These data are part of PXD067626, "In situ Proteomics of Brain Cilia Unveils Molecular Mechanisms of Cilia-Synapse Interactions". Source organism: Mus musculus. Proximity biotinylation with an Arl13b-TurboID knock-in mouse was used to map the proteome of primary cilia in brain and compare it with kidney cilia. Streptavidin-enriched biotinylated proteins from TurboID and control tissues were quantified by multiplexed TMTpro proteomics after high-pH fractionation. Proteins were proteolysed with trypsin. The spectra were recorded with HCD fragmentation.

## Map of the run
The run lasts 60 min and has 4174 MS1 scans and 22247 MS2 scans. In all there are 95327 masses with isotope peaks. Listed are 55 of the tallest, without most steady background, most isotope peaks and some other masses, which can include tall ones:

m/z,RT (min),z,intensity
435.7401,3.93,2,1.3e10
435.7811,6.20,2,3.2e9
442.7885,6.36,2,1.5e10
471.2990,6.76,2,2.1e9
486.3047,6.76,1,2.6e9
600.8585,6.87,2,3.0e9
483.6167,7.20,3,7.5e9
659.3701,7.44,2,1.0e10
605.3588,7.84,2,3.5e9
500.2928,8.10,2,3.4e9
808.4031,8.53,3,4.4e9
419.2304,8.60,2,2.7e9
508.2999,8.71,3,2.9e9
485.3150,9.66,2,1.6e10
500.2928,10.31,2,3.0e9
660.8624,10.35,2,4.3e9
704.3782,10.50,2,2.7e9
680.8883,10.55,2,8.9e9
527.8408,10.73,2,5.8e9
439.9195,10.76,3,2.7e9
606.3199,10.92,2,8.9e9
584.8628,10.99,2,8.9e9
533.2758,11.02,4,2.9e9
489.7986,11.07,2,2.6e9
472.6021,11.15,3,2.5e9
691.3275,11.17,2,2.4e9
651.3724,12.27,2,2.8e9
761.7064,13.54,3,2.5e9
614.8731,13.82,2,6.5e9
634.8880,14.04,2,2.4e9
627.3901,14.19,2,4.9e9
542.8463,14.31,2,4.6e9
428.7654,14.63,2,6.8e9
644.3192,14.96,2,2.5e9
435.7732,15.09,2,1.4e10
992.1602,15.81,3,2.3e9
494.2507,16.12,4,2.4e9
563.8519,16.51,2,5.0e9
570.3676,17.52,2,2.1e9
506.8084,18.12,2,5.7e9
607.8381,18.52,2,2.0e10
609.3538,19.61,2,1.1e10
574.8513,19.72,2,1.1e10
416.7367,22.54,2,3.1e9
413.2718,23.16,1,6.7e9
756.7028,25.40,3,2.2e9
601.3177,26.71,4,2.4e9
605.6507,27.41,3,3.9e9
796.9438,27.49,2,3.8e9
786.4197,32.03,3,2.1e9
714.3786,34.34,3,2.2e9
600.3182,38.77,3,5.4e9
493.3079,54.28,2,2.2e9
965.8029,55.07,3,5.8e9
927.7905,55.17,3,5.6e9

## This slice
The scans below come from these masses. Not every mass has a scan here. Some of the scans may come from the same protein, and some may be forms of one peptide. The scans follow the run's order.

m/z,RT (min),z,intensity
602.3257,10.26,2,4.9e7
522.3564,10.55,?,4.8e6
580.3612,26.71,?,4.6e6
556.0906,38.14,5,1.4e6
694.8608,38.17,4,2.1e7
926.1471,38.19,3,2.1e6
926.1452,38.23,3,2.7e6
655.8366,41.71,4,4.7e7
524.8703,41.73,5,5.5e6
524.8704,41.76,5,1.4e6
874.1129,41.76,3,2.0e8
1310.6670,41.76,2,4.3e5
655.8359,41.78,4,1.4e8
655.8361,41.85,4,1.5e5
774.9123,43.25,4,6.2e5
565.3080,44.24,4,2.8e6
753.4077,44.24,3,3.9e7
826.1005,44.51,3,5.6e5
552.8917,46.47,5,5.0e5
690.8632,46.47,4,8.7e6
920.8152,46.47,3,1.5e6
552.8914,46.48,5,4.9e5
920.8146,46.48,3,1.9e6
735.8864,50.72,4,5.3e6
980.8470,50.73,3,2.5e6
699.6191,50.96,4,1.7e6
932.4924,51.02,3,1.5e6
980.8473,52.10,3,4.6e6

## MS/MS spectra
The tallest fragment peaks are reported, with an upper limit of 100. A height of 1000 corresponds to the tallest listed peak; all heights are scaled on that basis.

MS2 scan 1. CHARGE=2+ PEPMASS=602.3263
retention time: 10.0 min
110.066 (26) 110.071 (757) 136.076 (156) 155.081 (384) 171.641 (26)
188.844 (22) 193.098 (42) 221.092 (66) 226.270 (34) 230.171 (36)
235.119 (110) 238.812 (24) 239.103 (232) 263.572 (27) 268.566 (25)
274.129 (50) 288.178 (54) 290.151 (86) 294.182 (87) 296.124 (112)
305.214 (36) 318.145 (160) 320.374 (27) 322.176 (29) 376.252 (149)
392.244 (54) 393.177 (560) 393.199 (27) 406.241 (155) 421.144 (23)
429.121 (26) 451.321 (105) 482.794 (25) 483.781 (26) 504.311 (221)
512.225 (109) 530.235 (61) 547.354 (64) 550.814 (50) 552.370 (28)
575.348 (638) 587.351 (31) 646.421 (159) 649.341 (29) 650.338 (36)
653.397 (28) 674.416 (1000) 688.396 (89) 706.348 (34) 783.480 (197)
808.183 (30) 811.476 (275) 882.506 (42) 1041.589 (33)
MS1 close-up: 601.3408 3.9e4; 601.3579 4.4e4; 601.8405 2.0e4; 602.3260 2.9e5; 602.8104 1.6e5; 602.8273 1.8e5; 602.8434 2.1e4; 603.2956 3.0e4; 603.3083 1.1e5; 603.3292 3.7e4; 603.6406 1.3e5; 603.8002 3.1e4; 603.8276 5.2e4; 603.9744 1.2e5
Possible identities:
#1 [+304.2071]-AQAVHPGYG: 0.99
Peak assignments:
- 110.071: immonium H
- 136.076: immonium Y
- 155.081: int PG
- 221.092: y2-H2O
- 235.119: int HP
- 239.103: y2
- 296.124: y3
- 305.214: whole tag
- 318.145: int PGY
- 376.252: b1
- 393.177: y4
- 406.241: b5 2+
- 504.311: b2
- 530.235: y5
- 547.354: a3
- 575.348: b3
- 646.421: a4
- 674.416: b4
- 783.480: a5
- 811.476: b5

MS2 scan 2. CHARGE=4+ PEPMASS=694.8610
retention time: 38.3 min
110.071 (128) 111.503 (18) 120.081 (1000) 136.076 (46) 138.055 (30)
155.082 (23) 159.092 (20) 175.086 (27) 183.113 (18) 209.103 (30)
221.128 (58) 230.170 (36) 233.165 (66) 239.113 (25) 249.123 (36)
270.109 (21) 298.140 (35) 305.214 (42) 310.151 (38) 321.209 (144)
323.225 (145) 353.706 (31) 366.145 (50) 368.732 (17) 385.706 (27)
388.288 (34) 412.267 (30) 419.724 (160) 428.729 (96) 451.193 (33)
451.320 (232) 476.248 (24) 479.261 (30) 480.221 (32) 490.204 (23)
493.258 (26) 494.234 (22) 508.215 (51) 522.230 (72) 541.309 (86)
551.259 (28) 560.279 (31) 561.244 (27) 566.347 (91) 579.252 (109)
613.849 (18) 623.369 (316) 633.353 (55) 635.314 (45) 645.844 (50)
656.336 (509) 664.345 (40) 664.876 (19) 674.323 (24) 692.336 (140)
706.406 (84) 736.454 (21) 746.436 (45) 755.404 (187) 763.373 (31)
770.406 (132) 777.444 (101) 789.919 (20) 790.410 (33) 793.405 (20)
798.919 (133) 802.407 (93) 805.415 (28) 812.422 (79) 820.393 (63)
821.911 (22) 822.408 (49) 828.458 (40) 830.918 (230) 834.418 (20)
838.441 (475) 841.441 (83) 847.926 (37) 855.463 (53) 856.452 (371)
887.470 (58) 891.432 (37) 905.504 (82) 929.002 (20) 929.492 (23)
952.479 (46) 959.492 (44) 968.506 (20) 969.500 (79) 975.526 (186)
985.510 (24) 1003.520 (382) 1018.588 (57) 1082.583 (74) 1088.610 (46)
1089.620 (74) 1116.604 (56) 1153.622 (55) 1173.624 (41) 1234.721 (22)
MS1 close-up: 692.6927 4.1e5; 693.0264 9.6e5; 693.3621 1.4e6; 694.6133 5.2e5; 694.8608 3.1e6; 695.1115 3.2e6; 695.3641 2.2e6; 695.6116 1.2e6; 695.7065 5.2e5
Possible identities:
#1 RLAAEDVTFIGPDTHAIQAM[+15.9949]GDK[+304.2071]: 0.99
Peak assignments:
- 110.071: immonium H
- 120.081: immonium F
- 155.082: int GP
- 209.103: int HA
- 221.128: int TF-CO
- 239.113: int TH
- 249.123: int TF
- 270.109: int GPD
- 305.214: whole tag
- 310.151: int THA
- 353.706: y4-CH4SO 2+
- 385.706: y4 2+
- 412.267: b4
- 419.724: b8-H2O 2+
- 428.729: b8 2+
- 451.193: int PDTH
- 451.320: y1
- 476.248: y6-H2O 2+
- 493.258: b9-H2O 2+
- 522.230: int PDTHA
- 541.309: b5
- 566.347: y2
- 613.849: y9-CH4SO 2+
- 623.369: y3
- 635.314: int PDTHAI
- 645.844: y9 2+
- 656.336: b6
- 706.406: y4-CH4SO
- 755.404: b7
- 770.406: y4
- 777.444: y5-CH4SO
- 793.405: y12-H2O 2+
- 798.919: y13-CH4SO 2+
- 802.407: y12 2+
- 821.911: y13-H2O 2+
- 822.408: y13-NH3 2+
- 828.458: a8
- 830.918: y13 2+
- 838.441: b8-H2O
- 841.441: y5
- 847.926: b16 2+
- 856.452: b8
- 905.504: y6-CH4SO
- 952.479: y6-NH3
- 959.492: b18-H2O 2+
- 968.506: b18 2+
- 969.500: y6
- 975.526: a9
- 985.510: b9-H2O
- 1003.520: b9
- 1018.588: y7-CH4SO
- 1082.583: y7
- 1088.610: a10
- 1089.620: y8-CH4SO
- 1116.604: b10
- 1153.622: y8
- 1173.624: b11

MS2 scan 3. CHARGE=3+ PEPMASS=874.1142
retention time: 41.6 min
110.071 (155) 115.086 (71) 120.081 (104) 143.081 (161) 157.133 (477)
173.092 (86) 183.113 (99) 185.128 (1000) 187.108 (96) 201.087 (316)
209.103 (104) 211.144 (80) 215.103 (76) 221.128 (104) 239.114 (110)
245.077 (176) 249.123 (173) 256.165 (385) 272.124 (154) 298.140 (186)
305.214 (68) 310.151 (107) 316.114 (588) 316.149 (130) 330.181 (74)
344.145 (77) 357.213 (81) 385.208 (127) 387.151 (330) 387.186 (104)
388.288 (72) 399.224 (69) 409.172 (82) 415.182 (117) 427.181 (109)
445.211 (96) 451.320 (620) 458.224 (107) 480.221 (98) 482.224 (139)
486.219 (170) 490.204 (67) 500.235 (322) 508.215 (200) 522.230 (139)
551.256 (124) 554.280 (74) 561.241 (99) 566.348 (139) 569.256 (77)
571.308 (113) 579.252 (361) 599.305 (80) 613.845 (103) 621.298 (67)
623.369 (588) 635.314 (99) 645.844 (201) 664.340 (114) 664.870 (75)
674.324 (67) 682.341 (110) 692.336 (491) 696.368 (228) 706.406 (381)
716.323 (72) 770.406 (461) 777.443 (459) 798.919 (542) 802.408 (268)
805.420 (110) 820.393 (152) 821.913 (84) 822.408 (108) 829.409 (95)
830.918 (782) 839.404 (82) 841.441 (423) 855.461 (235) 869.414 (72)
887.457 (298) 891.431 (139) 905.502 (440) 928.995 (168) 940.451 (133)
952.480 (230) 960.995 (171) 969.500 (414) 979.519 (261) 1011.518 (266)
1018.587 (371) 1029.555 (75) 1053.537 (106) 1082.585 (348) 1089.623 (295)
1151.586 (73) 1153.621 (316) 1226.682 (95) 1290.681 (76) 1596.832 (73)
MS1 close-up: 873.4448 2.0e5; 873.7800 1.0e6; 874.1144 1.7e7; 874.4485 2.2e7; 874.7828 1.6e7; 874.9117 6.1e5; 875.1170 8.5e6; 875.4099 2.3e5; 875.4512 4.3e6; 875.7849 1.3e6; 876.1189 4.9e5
Relative to scan 2, the neutral mass is about 156.09 Da lighter. Shared peaks include that scan's y4, y5, y6, y7, y8, y9 2+, y12 2+ and y13 2+. Moved by the same mass: scan 2's b4 to 256.165 (b3 here), b5 to 385.208 (b4 here), b6 to 500.235 (b5 here), b7 to 599.305 (b6 here).
Possible identities:
#1 LAAEDVTFIGPDTHAIQAM[+15.9949]GDK[+304.2071]: 0.99
Peak assignments:
- 110.071: immonium H
- 115.086: int AA-CO
- 120.081: immonium F
- 143.081: int AA
- 157.133: a2
- 173.092: int AE-CO
- 185.128: b2
- 187.108: int DV-CO
- 201.087: int AE
- 209.103: int HA
- 215.103: int DV
- 221.128: int TF-CO
- 239.114: int TH
- 245.077: int ED
- 249.123: int TF
- 256.165: b3
- 272.124: int AAE
- 298.140: int DVT-H2O
- 305.214: whole tag
- 310.151: int THA
- 316.114: int AED
- 316.149: int DVT
- 344.145: int EDV
- 357.213: a4
- 385.208: b4
- 387.151: int AAED
- 415.182: int AEDV
- 451.320: y1
- 482.224: b5-H2O
- 500.235: b5
- 522.230: int PDTHA
- 566.348: y2
- 571.308: a6
- 599.305: b6
- 613.845: y9-CH4SO 2+
- 623.369: y3
- 635.314: int PDTHAI
- 645.844: y9 2+
- 682.341: b7-H2O
- 696.368: y10 2+
- 706.406: y4-CH4SO
- 770.406: y4
- 777.443: y5-CH4SO
- 798.919: y13-CH4SO 2+
- 802.408: y12 2+
- 821.913: y13-H2O 2+
- 822.408: y13-NH3 2+
- 829.409: b8-H2O
- 830.918: y13 2+
- 841.441: y5
- 855.461: y14-CH4SO 2+
- 887.457: y14 2+
- 905.502: y6-CH4SO
- 928.995: y15-CH4SO 2+
- 952.480: y6-NH3
- 960.995: y15 2+
- 969.500: y6
- 979.519: y16-CH4SO 2+
- 1011.518: y16 2+
- 1018.587: y7-CH4SO
- 1082.585: y7
- 1089.623: y8-CH4SO
- 1153.621: y8
- 1226.682: y9-CH4SO
- 1290.681: y9
- 1596.832: y13-CH4SO

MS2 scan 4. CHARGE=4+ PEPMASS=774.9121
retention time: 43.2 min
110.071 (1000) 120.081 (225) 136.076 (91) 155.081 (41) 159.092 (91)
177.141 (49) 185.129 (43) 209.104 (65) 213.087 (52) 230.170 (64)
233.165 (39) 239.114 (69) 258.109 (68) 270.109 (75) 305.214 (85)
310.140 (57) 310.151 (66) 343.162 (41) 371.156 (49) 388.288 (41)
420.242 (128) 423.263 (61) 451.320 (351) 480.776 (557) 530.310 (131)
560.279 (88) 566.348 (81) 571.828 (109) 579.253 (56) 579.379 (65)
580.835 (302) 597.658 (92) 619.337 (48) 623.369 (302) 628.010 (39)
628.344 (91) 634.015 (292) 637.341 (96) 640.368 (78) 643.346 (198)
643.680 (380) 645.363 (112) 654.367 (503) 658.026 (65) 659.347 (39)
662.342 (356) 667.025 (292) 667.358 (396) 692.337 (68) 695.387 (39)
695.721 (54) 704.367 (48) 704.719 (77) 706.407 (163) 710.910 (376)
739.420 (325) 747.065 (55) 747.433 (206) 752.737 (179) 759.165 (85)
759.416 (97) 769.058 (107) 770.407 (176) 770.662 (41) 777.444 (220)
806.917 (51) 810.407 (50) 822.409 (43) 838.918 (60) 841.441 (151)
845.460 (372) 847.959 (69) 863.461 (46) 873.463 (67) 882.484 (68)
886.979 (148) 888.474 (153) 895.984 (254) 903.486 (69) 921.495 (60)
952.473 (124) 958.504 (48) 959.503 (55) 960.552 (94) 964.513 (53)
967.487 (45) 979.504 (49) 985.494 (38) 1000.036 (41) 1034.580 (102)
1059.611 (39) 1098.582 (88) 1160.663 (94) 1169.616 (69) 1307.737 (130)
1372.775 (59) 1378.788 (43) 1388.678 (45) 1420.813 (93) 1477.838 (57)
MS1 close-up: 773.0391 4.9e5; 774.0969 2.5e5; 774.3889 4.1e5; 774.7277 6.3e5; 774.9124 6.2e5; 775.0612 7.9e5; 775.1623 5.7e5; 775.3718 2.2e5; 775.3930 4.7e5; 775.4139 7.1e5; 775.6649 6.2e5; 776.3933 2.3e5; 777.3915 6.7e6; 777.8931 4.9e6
Relative to scan 2, the neutral mass is about 320.20 Da heavier. The peaks in common include scan 2's y1, y2 and y3.
Possible identities:
#1 [+304.2071]-RLAAEDVTFIGPDTHAIQAM[+31.9898]GDK[+304.2071]: 0.90
Peak assignments:
- 110.071: immonium H
- 120.081: immonium F
- 155.081: int GP
- 185.129: int LA
- 209.104: int HA
- 213.087: int PD
- 239.114: int TH
- 270.109: int GPD
- 305.214: whole tag
- 310.151: int THA
- 371.156: int GPDT
- 423.263: b5 2+
- 451.320: y1
- 480.776: b6 2+
- 530.310: b7 2+
- 566.348: y2
- 571.828: b8-H2O 2+
- 580.835: b8 2+
- 623.369: y3
- 643.346: b15 3+
- 643.680: b15 3+ 13C
- 645.363: b9-H2O 2+
- 654.367: b9 2+
- 667.025: b16 3+
- 667.358: b16 3+ 13C
- 704.367: y10 2+
- 704.719: b17 3+
- 710.910: b10 2+
- 739.420: b11 2+
- 770.407: prec-H2O 4+
- 770.662: prec-NH3 4+
- 810.407: y12 2+
- 838.918: y13 2+
- 845.460: b13 2+
- 886.979: b14-H2O 2+
- 895.984: b14 2+
- 960.552: b6
- 964.513: b15 2+
- 967.487: y6-H2O
- 985.494: y6
- 1000.036: b16 2+
- 1059.611: b7
- 1098.582: y7
- 1160.663: b8
- 1169.616: y8
- 1307.737: b9
- 1420.813: b10
- 1477.838: b11

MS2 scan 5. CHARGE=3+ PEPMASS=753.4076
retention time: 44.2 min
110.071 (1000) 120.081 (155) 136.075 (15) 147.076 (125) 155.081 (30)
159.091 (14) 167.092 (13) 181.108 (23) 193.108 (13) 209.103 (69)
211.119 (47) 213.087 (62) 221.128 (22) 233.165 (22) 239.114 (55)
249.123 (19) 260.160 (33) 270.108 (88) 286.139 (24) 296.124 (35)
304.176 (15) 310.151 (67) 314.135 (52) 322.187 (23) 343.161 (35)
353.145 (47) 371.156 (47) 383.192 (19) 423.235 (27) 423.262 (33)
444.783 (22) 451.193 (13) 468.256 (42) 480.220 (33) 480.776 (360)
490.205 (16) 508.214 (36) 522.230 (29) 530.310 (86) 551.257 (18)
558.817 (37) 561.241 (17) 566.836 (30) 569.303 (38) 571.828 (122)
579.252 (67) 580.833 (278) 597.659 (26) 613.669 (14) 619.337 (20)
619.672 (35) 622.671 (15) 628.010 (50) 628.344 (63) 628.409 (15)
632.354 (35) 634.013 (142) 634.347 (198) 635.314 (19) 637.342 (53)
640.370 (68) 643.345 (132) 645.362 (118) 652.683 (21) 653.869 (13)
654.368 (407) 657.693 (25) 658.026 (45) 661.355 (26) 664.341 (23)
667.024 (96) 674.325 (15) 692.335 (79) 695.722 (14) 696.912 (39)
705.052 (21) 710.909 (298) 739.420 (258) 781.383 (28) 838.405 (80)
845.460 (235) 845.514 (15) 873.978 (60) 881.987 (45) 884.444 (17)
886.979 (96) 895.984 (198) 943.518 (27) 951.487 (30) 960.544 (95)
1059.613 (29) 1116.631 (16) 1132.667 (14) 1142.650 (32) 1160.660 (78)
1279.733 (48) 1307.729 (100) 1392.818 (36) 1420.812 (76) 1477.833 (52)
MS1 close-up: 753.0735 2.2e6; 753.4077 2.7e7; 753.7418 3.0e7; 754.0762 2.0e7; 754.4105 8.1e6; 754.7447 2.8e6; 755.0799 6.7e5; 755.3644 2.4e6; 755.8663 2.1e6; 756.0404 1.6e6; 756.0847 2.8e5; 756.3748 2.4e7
Relative to scan 4, this peptide measures about 838.42 Da lighter. Shared peaks include that scan's b9, b9 2+, b10, b10 2+, b11, b11 2+, b13 2+ and b14 2+. Shifted by that mass: scan 4's y6 to 147.076 (y1 here), y7 to 260.160 (y2 here).
Possible identities:
#1 [+304.2071]-RLAAEDVTFIGPDTHAIQ: 0.99
Peak assignments:
- 110.071: immonium H
- 120.081: immonium F
- 147.076: y1
- 155.081: int GP
- 181.108: int HA-CO
- 209.103: int HA
- 211.119: int TH-CO
- 213.087: int PD
- 221.128: int TF-CO
- 239.114: int TH
- 249.123: int TF
- 260.160: y2
- 270.108: int GPD
- 296.124: int PDT-H2O
- 310.151: int THA
- 314.135: int PDT
- 322.187: int HAI
- 371.156: int GPDT
- 383.192: int IGPD
- 423.235: int THAI
- 423.262: b5 2+
- 451.193: int PDTH
- 468.256: y4
- 480.776: b6 2+
- 522.230: int PDTHA
- 530.310: b7 2+
- 569.303: y5
- 571.828: b8-H2O 2+
- 580.833: b8 2+
- 628.409: b3-NH3
- 635.314: int PDTHAI
- 645.362: b9-H2O 2+
- 654.368: b9 2+
- 710.909: b10 2+
- 739.420: b11 2+
- 781.383: y7
- 838.405: y8
- 845.460: b13 2+
- 845.514: b5
- 886.979: b14-H2O 2+
- 895.984: b14 2+
- 943.518: b6-NH3
- 951.487: y9
- 960.544: b6
- 1059.613: b7
- 1132.667: a8
- 1142.650: b8-H2O
- 1160.660: b8
- 1279.733: a9
- 1307.729: b9
- 1392.818: a10
- 1420.812: b10
- 1477.833: b11

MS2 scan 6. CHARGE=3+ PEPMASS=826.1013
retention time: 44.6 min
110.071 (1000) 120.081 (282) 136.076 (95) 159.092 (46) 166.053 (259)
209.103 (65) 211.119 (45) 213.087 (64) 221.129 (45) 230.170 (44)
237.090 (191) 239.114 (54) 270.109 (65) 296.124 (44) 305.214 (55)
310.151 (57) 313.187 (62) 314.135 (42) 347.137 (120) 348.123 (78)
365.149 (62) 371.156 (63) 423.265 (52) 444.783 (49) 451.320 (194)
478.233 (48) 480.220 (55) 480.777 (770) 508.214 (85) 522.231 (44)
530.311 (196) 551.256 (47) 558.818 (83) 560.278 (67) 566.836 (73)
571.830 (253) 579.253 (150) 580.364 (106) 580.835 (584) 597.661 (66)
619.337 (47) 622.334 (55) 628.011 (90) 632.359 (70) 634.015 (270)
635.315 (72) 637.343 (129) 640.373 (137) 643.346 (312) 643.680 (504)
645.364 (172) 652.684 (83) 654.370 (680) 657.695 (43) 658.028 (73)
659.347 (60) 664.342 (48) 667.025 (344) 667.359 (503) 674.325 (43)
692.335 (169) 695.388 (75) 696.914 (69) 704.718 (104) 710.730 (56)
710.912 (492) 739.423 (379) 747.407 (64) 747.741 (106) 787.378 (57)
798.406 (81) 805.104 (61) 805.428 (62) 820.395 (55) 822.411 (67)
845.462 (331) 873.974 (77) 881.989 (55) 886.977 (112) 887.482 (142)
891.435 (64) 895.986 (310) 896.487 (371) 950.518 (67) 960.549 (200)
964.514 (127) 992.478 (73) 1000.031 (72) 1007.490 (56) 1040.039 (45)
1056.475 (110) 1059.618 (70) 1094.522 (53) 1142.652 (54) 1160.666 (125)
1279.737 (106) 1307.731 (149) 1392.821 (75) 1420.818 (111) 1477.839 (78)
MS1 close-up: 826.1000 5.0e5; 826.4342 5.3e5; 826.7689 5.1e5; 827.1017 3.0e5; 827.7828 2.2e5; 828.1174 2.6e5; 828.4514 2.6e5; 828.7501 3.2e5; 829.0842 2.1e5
Against scan 5, this peptide measures about 218.08 Da heavier. The peaks in common include that scan's b9, b9 2+, b10, b10 2+, b11, b11 2+, b13 2+ and b14 2+. Shifted by that mass: scan 5's y1 to 365.149 (y3 here), y2 to 478.233 (y4 here), y5 to 787.378 (y7 here), y8 to 1056.475 (y10 here).
Possible identities:
#1 [+304.2071]-RLAAEDVTFIGPDTHAIQAM[+15.9949]: 0.99
Peak assignments:
- 110.071: immonium H
- 120.081: immonium F
- 166.053: y1
- 209.103: int HA
- 211.119: int TH-CO
- 213.087: int PD
- 237.090: y2
- 239.114: int TH
- 270.109: int GPD
- 296.124: int PDT-H2O
- 305.214: whole tag
- 310.151: int THA
- 313.187: int AIQ
- 314.135: int PDT
- 347.137: y3-H2O
- 348.123: y3-NH3
- 365.149: y3
- 371.156: int GPDT
- 423.265: b5 2+
- 478.233: y4
- 480.777: b6 2+
- 522.231: int PDTHA
- 530.311: b7 2+
- 571.830: b8-H2O 2+
- 580.835: b8 2+
- 622.334: y6-CH4SO
- 635.315: int PDTHAI
- 645.364: b9-H2O 2+
- 654.370: b9 2+
- 710.912: b10 2+
- 739.423: b11 2+
- 787.378: y7
- 845.462: b13 2+
- 886.977: b14-H2O 2+
- 887.482: b14-NH3 2+
- 895.986: b14 2+
- 896.487: b14 2+ 13C
- 960.549: b6
- 964.514: b15 2+
- 992.478: y10-CH4SO
- 1000.031: b16 2+
- 1056.475: y10
- 1059.618: b7
- 1142.652: b8-H2O
- 1160.666: b8
- 1279.737: a9
- 1307.731: b9
- 1392.821: a10
- 1420.818: b10
- 1477.839: b11

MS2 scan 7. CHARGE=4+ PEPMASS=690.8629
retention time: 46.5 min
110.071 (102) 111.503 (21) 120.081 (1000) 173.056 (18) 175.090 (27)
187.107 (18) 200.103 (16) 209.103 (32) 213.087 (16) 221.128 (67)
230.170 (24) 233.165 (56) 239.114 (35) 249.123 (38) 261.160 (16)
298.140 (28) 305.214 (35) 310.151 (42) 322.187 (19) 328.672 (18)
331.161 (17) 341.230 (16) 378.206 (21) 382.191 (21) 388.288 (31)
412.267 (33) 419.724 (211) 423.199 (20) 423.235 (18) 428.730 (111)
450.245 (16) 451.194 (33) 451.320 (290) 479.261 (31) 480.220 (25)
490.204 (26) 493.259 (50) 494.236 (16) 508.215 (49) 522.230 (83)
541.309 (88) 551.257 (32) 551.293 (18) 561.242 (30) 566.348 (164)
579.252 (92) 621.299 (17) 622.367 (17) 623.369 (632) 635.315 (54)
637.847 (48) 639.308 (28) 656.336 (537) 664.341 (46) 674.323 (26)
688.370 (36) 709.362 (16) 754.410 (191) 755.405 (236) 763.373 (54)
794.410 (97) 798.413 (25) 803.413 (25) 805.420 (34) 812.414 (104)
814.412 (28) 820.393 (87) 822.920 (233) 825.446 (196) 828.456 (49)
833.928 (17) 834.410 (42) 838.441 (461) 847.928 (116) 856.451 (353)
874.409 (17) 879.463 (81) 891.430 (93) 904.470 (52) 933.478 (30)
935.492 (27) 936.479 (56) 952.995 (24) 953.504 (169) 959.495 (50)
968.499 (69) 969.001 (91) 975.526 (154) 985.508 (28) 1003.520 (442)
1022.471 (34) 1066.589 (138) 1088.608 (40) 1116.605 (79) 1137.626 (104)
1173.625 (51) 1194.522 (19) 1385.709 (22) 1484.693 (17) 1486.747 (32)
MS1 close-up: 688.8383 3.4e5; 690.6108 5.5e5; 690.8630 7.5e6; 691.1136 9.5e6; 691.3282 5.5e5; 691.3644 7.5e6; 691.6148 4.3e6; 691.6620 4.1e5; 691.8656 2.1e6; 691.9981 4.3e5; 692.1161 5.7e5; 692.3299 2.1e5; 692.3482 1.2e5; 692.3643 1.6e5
Against scan 2, the neutral mass is about 15.99 Da lighter. The peaks in common include that scan's b9, b10, b11, b16 2+, b18 2+, y1, y2 and y3. Shifted by that mass: scan 2's y4 to 754.410, y5 to 825.446, y6 to 953.504, y7 to 1066.589, y8 to 1137.626.
Possible identities:
#1 RLAAEDVTFIGPDTHAIQAMGDK[+304.2071]: 0.99
Peak assignments:
- 110.071: immonium H
- 120.081: immonium F
- 173.056: int GD
- 200.103: int QA
- 209.103: int HA
- 213.087: int PD
- 221.128: int TF-CO
- 233.165: int FI-CO
- 239.114: int TH
- 249.123: int TF
- 261.160: int FI
- 305.214: whole tag
- 310.151: int THA
- 322.187: int HAI
- 328.672: b6 2+
- 341.230: b3
- 378.206: b7 2+
- 412.267: b4
- 419.724: b8-H2O 2+
- 423.235: int THAI
- 428.730: b8 2+
- 450.245: int HAIQ
- 451.194: int PDTH
- 451.320: y1
- 493.259: b9-H2O 2+
- 522.230: int PDTHA
- 541.309: b5
- 566.348: y2
- 623.369: y3
- 635.315: int PDTHAI
- 637.847: y9 2+
- 639.308: b6-NH3
- 656.336: b6
- 688.370: y10 2+
- 754.410: y4
- 755.405: b7
- 794.410: y12 2+
- 812.414: b15 2+
- 814.412: y13-NH3 2+
- 822.920: y13 2+
- 825.446: y5
- 828.456: a8
- 838.441: b8-H2O
- 847.928: b16 2+
- 856.451: b8
- 879.463: y14 2+
- 904.470: b17 2+
- 935.492: y6-H2O
- 936.479: y6-NH3
- 952.995: y15 2+
- 953.504: y6
- 959.495: b18-H2O 2+
- 968.499: b18 2+
- 969.001: b18 2+ 13C
- 975.526: a9
- 985.508: b9-H2O
- 1003.520: b9
- 1066.589: y7
- 1088.608: a10
- 1116.605: b10
- 1137.626: y8
- 1173.625: b11
- 1385.709: b13
- 1486.747: b14

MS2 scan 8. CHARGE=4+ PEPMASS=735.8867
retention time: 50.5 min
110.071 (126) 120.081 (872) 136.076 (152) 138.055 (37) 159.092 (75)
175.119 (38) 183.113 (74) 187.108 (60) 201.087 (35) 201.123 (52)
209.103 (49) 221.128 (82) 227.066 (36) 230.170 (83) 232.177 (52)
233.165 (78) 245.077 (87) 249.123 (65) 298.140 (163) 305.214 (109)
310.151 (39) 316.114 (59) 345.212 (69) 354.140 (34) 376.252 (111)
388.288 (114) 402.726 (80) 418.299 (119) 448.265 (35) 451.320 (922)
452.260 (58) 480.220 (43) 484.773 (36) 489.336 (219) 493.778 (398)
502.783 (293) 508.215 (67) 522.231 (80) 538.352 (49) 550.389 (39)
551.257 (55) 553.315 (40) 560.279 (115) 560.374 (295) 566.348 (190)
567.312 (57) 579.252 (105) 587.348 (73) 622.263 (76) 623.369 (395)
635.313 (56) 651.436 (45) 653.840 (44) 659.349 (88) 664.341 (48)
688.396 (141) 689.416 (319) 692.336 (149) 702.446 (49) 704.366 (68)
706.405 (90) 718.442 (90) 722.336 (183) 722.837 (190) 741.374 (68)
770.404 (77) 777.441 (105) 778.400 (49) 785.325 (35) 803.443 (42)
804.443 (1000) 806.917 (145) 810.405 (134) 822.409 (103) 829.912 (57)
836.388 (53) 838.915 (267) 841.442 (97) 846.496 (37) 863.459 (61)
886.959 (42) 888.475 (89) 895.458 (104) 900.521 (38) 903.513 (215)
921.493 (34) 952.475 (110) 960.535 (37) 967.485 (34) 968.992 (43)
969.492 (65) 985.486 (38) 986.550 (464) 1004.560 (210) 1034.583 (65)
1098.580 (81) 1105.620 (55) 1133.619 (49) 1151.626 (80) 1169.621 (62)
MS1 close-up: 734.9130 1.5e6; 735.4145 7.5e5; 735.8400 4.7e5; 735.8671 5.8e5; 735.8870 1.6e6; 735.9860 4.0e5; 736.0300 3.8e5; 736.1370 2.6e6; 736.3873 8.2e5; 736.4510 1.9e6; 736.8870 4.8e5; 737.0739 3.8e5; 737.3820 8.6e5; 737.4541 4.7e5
Possible identities: unknown

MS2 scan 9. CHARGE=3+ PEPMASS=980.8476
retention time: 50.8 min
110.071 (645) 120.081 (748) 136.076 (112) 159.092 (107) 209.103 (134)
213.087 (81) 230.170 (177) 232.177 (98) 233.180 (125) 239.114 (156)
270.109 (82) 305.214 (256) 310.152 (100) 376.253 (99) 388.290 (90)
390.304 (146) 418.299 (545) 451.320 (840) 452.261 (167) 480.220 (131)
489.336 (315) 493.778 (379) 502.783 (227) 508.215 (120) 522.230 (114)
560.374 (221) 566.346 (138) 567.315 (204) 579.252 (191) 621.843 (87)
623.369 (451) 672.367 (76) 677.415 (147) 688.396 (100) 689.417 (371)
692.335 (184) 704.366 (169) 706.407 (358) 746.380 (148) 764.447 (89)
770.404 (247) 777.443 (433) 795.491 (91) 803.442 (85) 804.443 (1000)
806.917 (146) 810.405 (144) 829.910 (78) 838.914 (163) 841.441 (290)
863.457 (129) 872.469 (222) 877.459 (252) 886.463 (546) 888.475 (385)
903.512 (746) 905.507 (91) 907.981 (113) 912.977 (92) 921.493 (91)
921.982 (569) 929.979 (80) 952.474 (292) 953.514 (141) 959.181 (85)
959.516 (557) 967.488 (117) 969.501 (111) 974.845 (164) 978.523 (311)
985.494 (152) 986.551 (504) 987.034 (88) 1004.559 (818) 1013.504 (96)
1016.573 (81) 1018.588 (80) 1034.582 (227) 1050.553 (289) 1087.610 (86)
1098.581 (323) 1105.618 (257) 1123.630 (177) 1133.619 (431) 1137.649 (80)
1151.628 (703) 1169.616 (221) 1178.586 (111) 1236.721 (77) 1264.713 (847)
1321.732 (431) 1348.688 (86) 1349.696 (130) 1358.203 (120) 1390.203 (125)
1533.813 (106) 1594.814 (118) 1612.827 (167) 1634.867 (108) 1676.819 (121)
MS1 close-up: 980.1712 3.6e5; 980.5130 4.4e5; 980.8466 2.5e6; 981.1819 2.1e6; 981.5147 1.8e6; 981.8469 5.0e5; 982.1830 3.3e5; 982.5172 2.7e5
Relative to scan 4, the neutral mass is about 156.10 Da lighter. Recurring here: scan 4's y2, y3, y6, y7, y8, y10 2+, y12 2+ and y13 2+. Moved by the same mass: that scan's b6 to 804.443 (b5 here), b7 to 903.512 (b6 here), b8 to 1004.559 (b7 here), b9 to 1151.628 (b8 here), b10 to 1264.713 (b9 here).
Possible identities:
#1 [+304.2071]-LAAEDVTFIGPDTHAIQAM[+31.9898]GDK[+304.2071]: 0.90
Peak assignments:
- 110.071: immonium H
- 120.081: immonium F
- 209.103: int HA
- 213.087: int PD
- 239.114: int TH
- 270.109: int GPD
- 305.214: whole tag
- 310.152: int THA
- 390.304: a1
- 418.299: b1
- 451.320: y1
- 489.336: b2
- 522.230: int PDTHA
- 560.374: b3
- 566.346: y2
- 623.369: y3
- 689.417: b4
- 704.366: y10 2+
- 804.443: b5
- 810.405: y12 2+
- 829.910: y13-H2O 2+
- 838.914: y13 2+
- 877.459: b14-H2O 2+
- 886.463: b14 2+
- 903.512: b6
- 912.977: b15-H2O 2+
- 921.982: b15 2+
- 967.488: y6-H2O
- 974.845: prec-H2O 3+
- 978.523: b16 2+
- 985.494: y6
- 986.551: b7-H2O
- 1004.559: b7
- 1098.581: y7
- 1123.630: a8
- 1133.619: b8-H2O
- 1151.628: b8
- 1169.616: y8
- 1236.721: a9
- 1264.713: b9
- 1321.732: b10
- 1533.813: b12
- 1634.867: b13
- 1676.819: y13

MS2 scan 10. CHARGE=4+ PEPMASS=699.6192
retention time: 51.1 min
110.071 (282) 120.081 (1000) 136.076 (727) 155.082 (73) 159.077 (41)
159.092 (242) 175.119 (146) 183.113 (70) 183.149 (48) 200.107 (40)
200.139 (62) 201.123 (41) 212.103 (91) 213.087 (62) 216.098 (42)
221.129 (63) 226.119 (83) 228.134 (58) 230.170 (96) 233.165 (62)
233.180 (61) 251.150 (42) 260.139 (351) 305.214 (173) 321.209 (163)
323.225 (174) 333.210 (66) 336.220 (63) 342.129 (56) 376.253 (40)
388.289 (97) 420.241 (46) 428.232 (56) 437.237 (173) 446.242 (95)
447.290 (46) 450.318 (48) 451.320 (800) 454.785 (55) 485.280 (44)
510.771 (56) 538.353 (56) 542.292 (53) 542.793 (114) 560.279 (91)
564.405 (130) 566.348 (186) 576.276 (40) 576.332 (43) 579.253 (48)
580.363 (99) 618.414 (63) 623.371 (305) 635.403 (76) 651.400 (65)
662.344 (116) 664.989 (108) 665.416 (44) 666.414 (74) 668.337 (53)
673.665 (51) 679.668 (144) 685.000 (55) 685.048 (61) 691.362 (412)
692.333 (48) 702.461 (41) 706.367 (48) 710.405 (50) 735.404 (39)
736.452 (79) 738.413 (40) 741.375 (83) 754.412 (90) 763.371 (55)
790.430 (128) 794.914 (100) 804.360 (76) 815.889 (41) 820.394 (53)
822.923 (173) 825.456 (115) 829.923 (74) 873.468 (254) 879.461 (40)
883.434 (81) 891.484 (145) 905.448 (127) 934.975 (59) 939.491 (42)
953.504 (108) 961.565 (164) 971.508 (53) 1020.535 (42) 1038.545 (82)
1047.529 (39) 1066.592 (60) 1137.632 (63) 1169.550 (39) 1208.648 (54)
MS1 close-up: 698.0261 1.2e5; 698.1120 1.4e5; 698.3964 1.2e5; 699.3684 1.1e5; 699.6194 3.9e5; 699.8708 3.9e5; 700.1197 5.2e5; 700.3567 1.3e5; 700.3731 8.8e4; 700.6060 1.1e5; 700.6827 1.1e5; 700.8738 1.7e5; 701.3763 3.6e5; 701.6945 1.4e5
Relative to scan 7, the neutral mass is about 35.03 Da heavier. The peaks in common include that scan's y3, y4, y5, y6, y7, y8, y13 2+ and y14 2+. Shifted by that mass: that scan's b3 to 376.253 (b1 here), b4 to 447.290 (b2 here), b5 to 576.332 (b3 here), b6 to 691.362 (b4 here), b7 to 790.430 (b5 here).
Possible identities:
#1 [+304.2071]-AAEDVTFIGPDTHAIQAMGDK[+304.2071]: 0.99
Peak assignments:
- 110.071: immonium H
- 120.081: immonium F
- 155.082: int GP
- 183.113: int VT-H2O
- 201.123: int VT
- 213.087: int PD
- 305.214: whole tag
- 376.253: b1
- 447.290: b2
- 451.320: y1
- 566.348: y2
- 576.332: b3
- 623.371: y3
- 691.362: b4
- 754.412: y4
- 790.430: b5
- 822.923: y13 2+
- 825.456: y5
- 829.923: b13 2+
- 873.468: b6-H2O
- 879.461: y14 2+
- 891.484: b6
- 953.504: y6
- 1020.535: b7-H2O
- 1038.545: b7
- 1066.592: y7
- 1137.632: y8
- 1208.648: b9

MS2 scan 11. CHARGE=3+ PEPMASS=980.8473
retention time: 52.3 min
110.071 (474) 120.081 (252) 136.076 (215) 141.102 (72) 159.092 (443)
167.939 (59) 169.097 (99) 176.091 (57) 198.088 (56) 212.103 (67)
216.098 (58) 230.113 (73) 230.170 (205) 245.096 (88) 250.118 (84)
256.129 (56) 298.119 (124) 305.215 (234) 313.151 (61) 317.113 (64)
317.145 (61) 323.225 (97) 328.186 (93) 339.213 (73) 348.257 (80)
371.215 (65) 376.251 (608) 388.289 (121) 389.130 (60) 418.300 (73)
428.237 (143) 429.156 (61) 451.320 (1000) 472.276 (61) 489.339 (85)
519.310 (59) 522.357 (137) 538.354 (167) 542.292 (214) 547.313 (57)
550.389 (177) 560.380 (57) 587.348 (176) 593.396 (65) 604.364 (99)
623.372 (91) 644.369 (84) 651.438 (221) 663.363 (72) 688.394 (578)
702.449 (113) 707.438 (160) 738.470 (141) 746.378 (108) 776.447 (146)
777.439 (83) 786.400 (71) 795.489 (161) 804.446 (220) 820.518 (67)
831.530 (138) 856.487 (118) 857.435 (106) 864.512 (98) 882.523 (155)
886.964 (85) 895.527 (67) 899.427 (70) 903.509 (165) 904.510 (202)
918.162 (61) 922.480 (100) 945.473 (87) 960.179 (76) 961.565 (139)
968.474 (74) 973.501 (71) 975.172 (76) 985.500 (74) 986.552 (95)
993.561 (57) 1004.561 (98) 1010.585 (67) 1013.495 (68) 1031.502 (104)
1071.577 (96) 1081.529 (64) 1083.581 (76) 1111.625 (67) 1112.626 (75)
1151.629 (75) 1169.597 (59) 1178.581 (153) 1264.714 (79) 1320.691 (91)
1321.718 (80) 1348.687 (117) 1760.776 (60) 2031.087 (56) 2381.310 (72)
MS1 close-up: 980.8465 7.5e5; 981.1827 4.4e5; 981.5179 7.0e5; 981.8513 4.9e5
Same precursor as scan 9. Shared peaks include scan 9's b7, b8, b9, b10, y1, y3, y6 and y8.
Possible identities:
#1 [+304.2071]-LAAEDVTFIGPDTHAIQAM[+31.9898]GDK[+304.2071]: 0.90
Peak assignments:
- 110.071: immonium H
- 120.081: immonium F
- 305.215: whole tag
- 418.300: b1
- 451.320: y1
- 489.339: b2
- 560.380: b3
- 623.372: y3
- 776.447: a5
- 786.400: y4
- 804.446: b5
- 857.435: y5
- 903.509: b6
- 968.474: y6-NH3
- 975.172: prec-NH3 3+
- 985.500: y6
- 986.552: b7-H2O
- 1004.561: b7
- 1151.629: b8
- 1169.597: y8
- 1264.714: b9
- 1321.718: b10

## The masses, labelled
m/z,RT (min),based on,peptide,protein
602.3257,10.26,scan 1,[+304.2071]-AQAVHPGYG,Pcca
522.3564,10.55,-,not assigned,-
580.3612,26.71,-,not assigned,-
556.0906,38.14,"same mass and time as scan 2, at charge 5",RLAAEDVTFIGPDTHAIQAM[+15.9949]GDK[+304.2071],Pcca
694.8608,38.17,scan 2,RLAAEDVTFIGPDTHAIQAM[+15.9949]GDK[+304.2071],Pcca
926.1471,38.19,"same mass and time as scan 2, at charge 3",RLAAEDVTFIGPDTHAIQAM[+15.9949]GDK[+304.2071],Pcca
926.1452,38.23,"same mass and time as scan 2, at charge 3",RLAAEDVTFIGPDTHAIQAM[+15.9949]GDK[+304.2071],Pcca
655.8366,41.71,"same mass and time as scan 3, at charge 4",LAAEDVTFIGPDTHAIQAM[+15.9949]GDK[+304.2071],Pcca
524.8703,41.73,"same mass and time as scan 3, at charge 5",LAAEDVTFIGPDTHAIQAM[+15.9949]GDK[+304.2071],Pcca
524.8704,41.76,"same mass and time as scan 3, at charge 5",LAAEDVTFIGPDTHAIQAM[+15.9949]GDK[+304.2071],Pcca
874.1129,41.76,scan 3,LAAEDVTFIGPDTHAIQAM[+15.9949]GDK[+304.2071],Pcca
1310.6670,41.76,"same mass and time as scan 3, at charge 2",LAAEDVTFIGPDTHAIQAM[+15.9949]GDK[+304.2071],Pcca
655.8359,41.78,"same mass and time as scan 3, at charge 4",LAAEDVTFIGPDTHAIQAM[+15.9949]GDK[+304.2071],Pcca
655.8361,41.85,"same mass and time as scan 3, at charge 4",LAAEDVTFIGPDTHAIQAM[+15.9949]GDK[+304.2071],Pcca
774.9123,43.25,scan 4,[+304.2071]-RLAAEDVTFIGPDTHAIQAM[+31.9898]GDK[+304.2071],Pcca
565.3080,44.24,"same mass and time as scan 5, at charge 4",[+304.2071]-RLAAEDVTFIGPDTHAIQ,Pcca
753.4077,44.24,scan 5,[+304.2071]-RLAAEDVTFIGPDTHAIQ,Pcca
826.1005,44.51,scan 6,[+304.2071]-RLAAEDVTFIGPDTHAIQAM[+15.9949],Pcca
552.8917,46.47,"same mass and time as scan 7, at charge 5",RLAAEDVTFIGPDTHAIQAMGDK[+304.2071],Pcca
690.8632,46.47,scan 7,RLAAEDVTFIGPDTHAIQAMGDK[+304.2071],Pcca
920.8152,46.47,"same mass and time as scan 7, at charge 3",RLAAEDVTFIGPDTHAIQAMGDK[+304.2071],Pcca
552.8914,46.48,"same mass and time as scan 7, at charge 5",RLAAEDVTFIGPDTHAIQAMGDK[+304.2071],Pcca
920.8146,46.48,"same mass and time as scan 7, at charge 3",RLAAEDVTFIGPDTHAIQAMGDK[+304.2071],Pcca
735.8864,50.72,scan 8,not assigned,-
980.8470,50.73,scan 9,[+304.2071]-LAAEDVTFIGPDTHAIQAM[+31.9898]GDK[+304.2071],Pcca
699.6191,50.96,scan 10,[+304.2071]-AAEDVTFIGPDTHAIQAMGDK[+304.2071],Pcca
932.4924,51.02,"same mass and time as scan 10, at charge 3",[+304.2071]-AAEDVTFIGPDTHAIQAMGDK[+304.2071],Pcca
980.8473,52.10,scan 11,[+304.2071]-LAAEDVTFIGPDTHAIQAM[+31.9898]GDK[+304.2071],Pcca

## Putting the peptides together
- Scans 1, 2, 3, 4, 5, 6, 7, 9, 10 and 11: 6 peptides of Propionyl-CoA carboxylase alpha chain, mitochondrial (Pcca, Q91ZA3). These scans cover residues 132-140 and 151-173 of its 724 residues.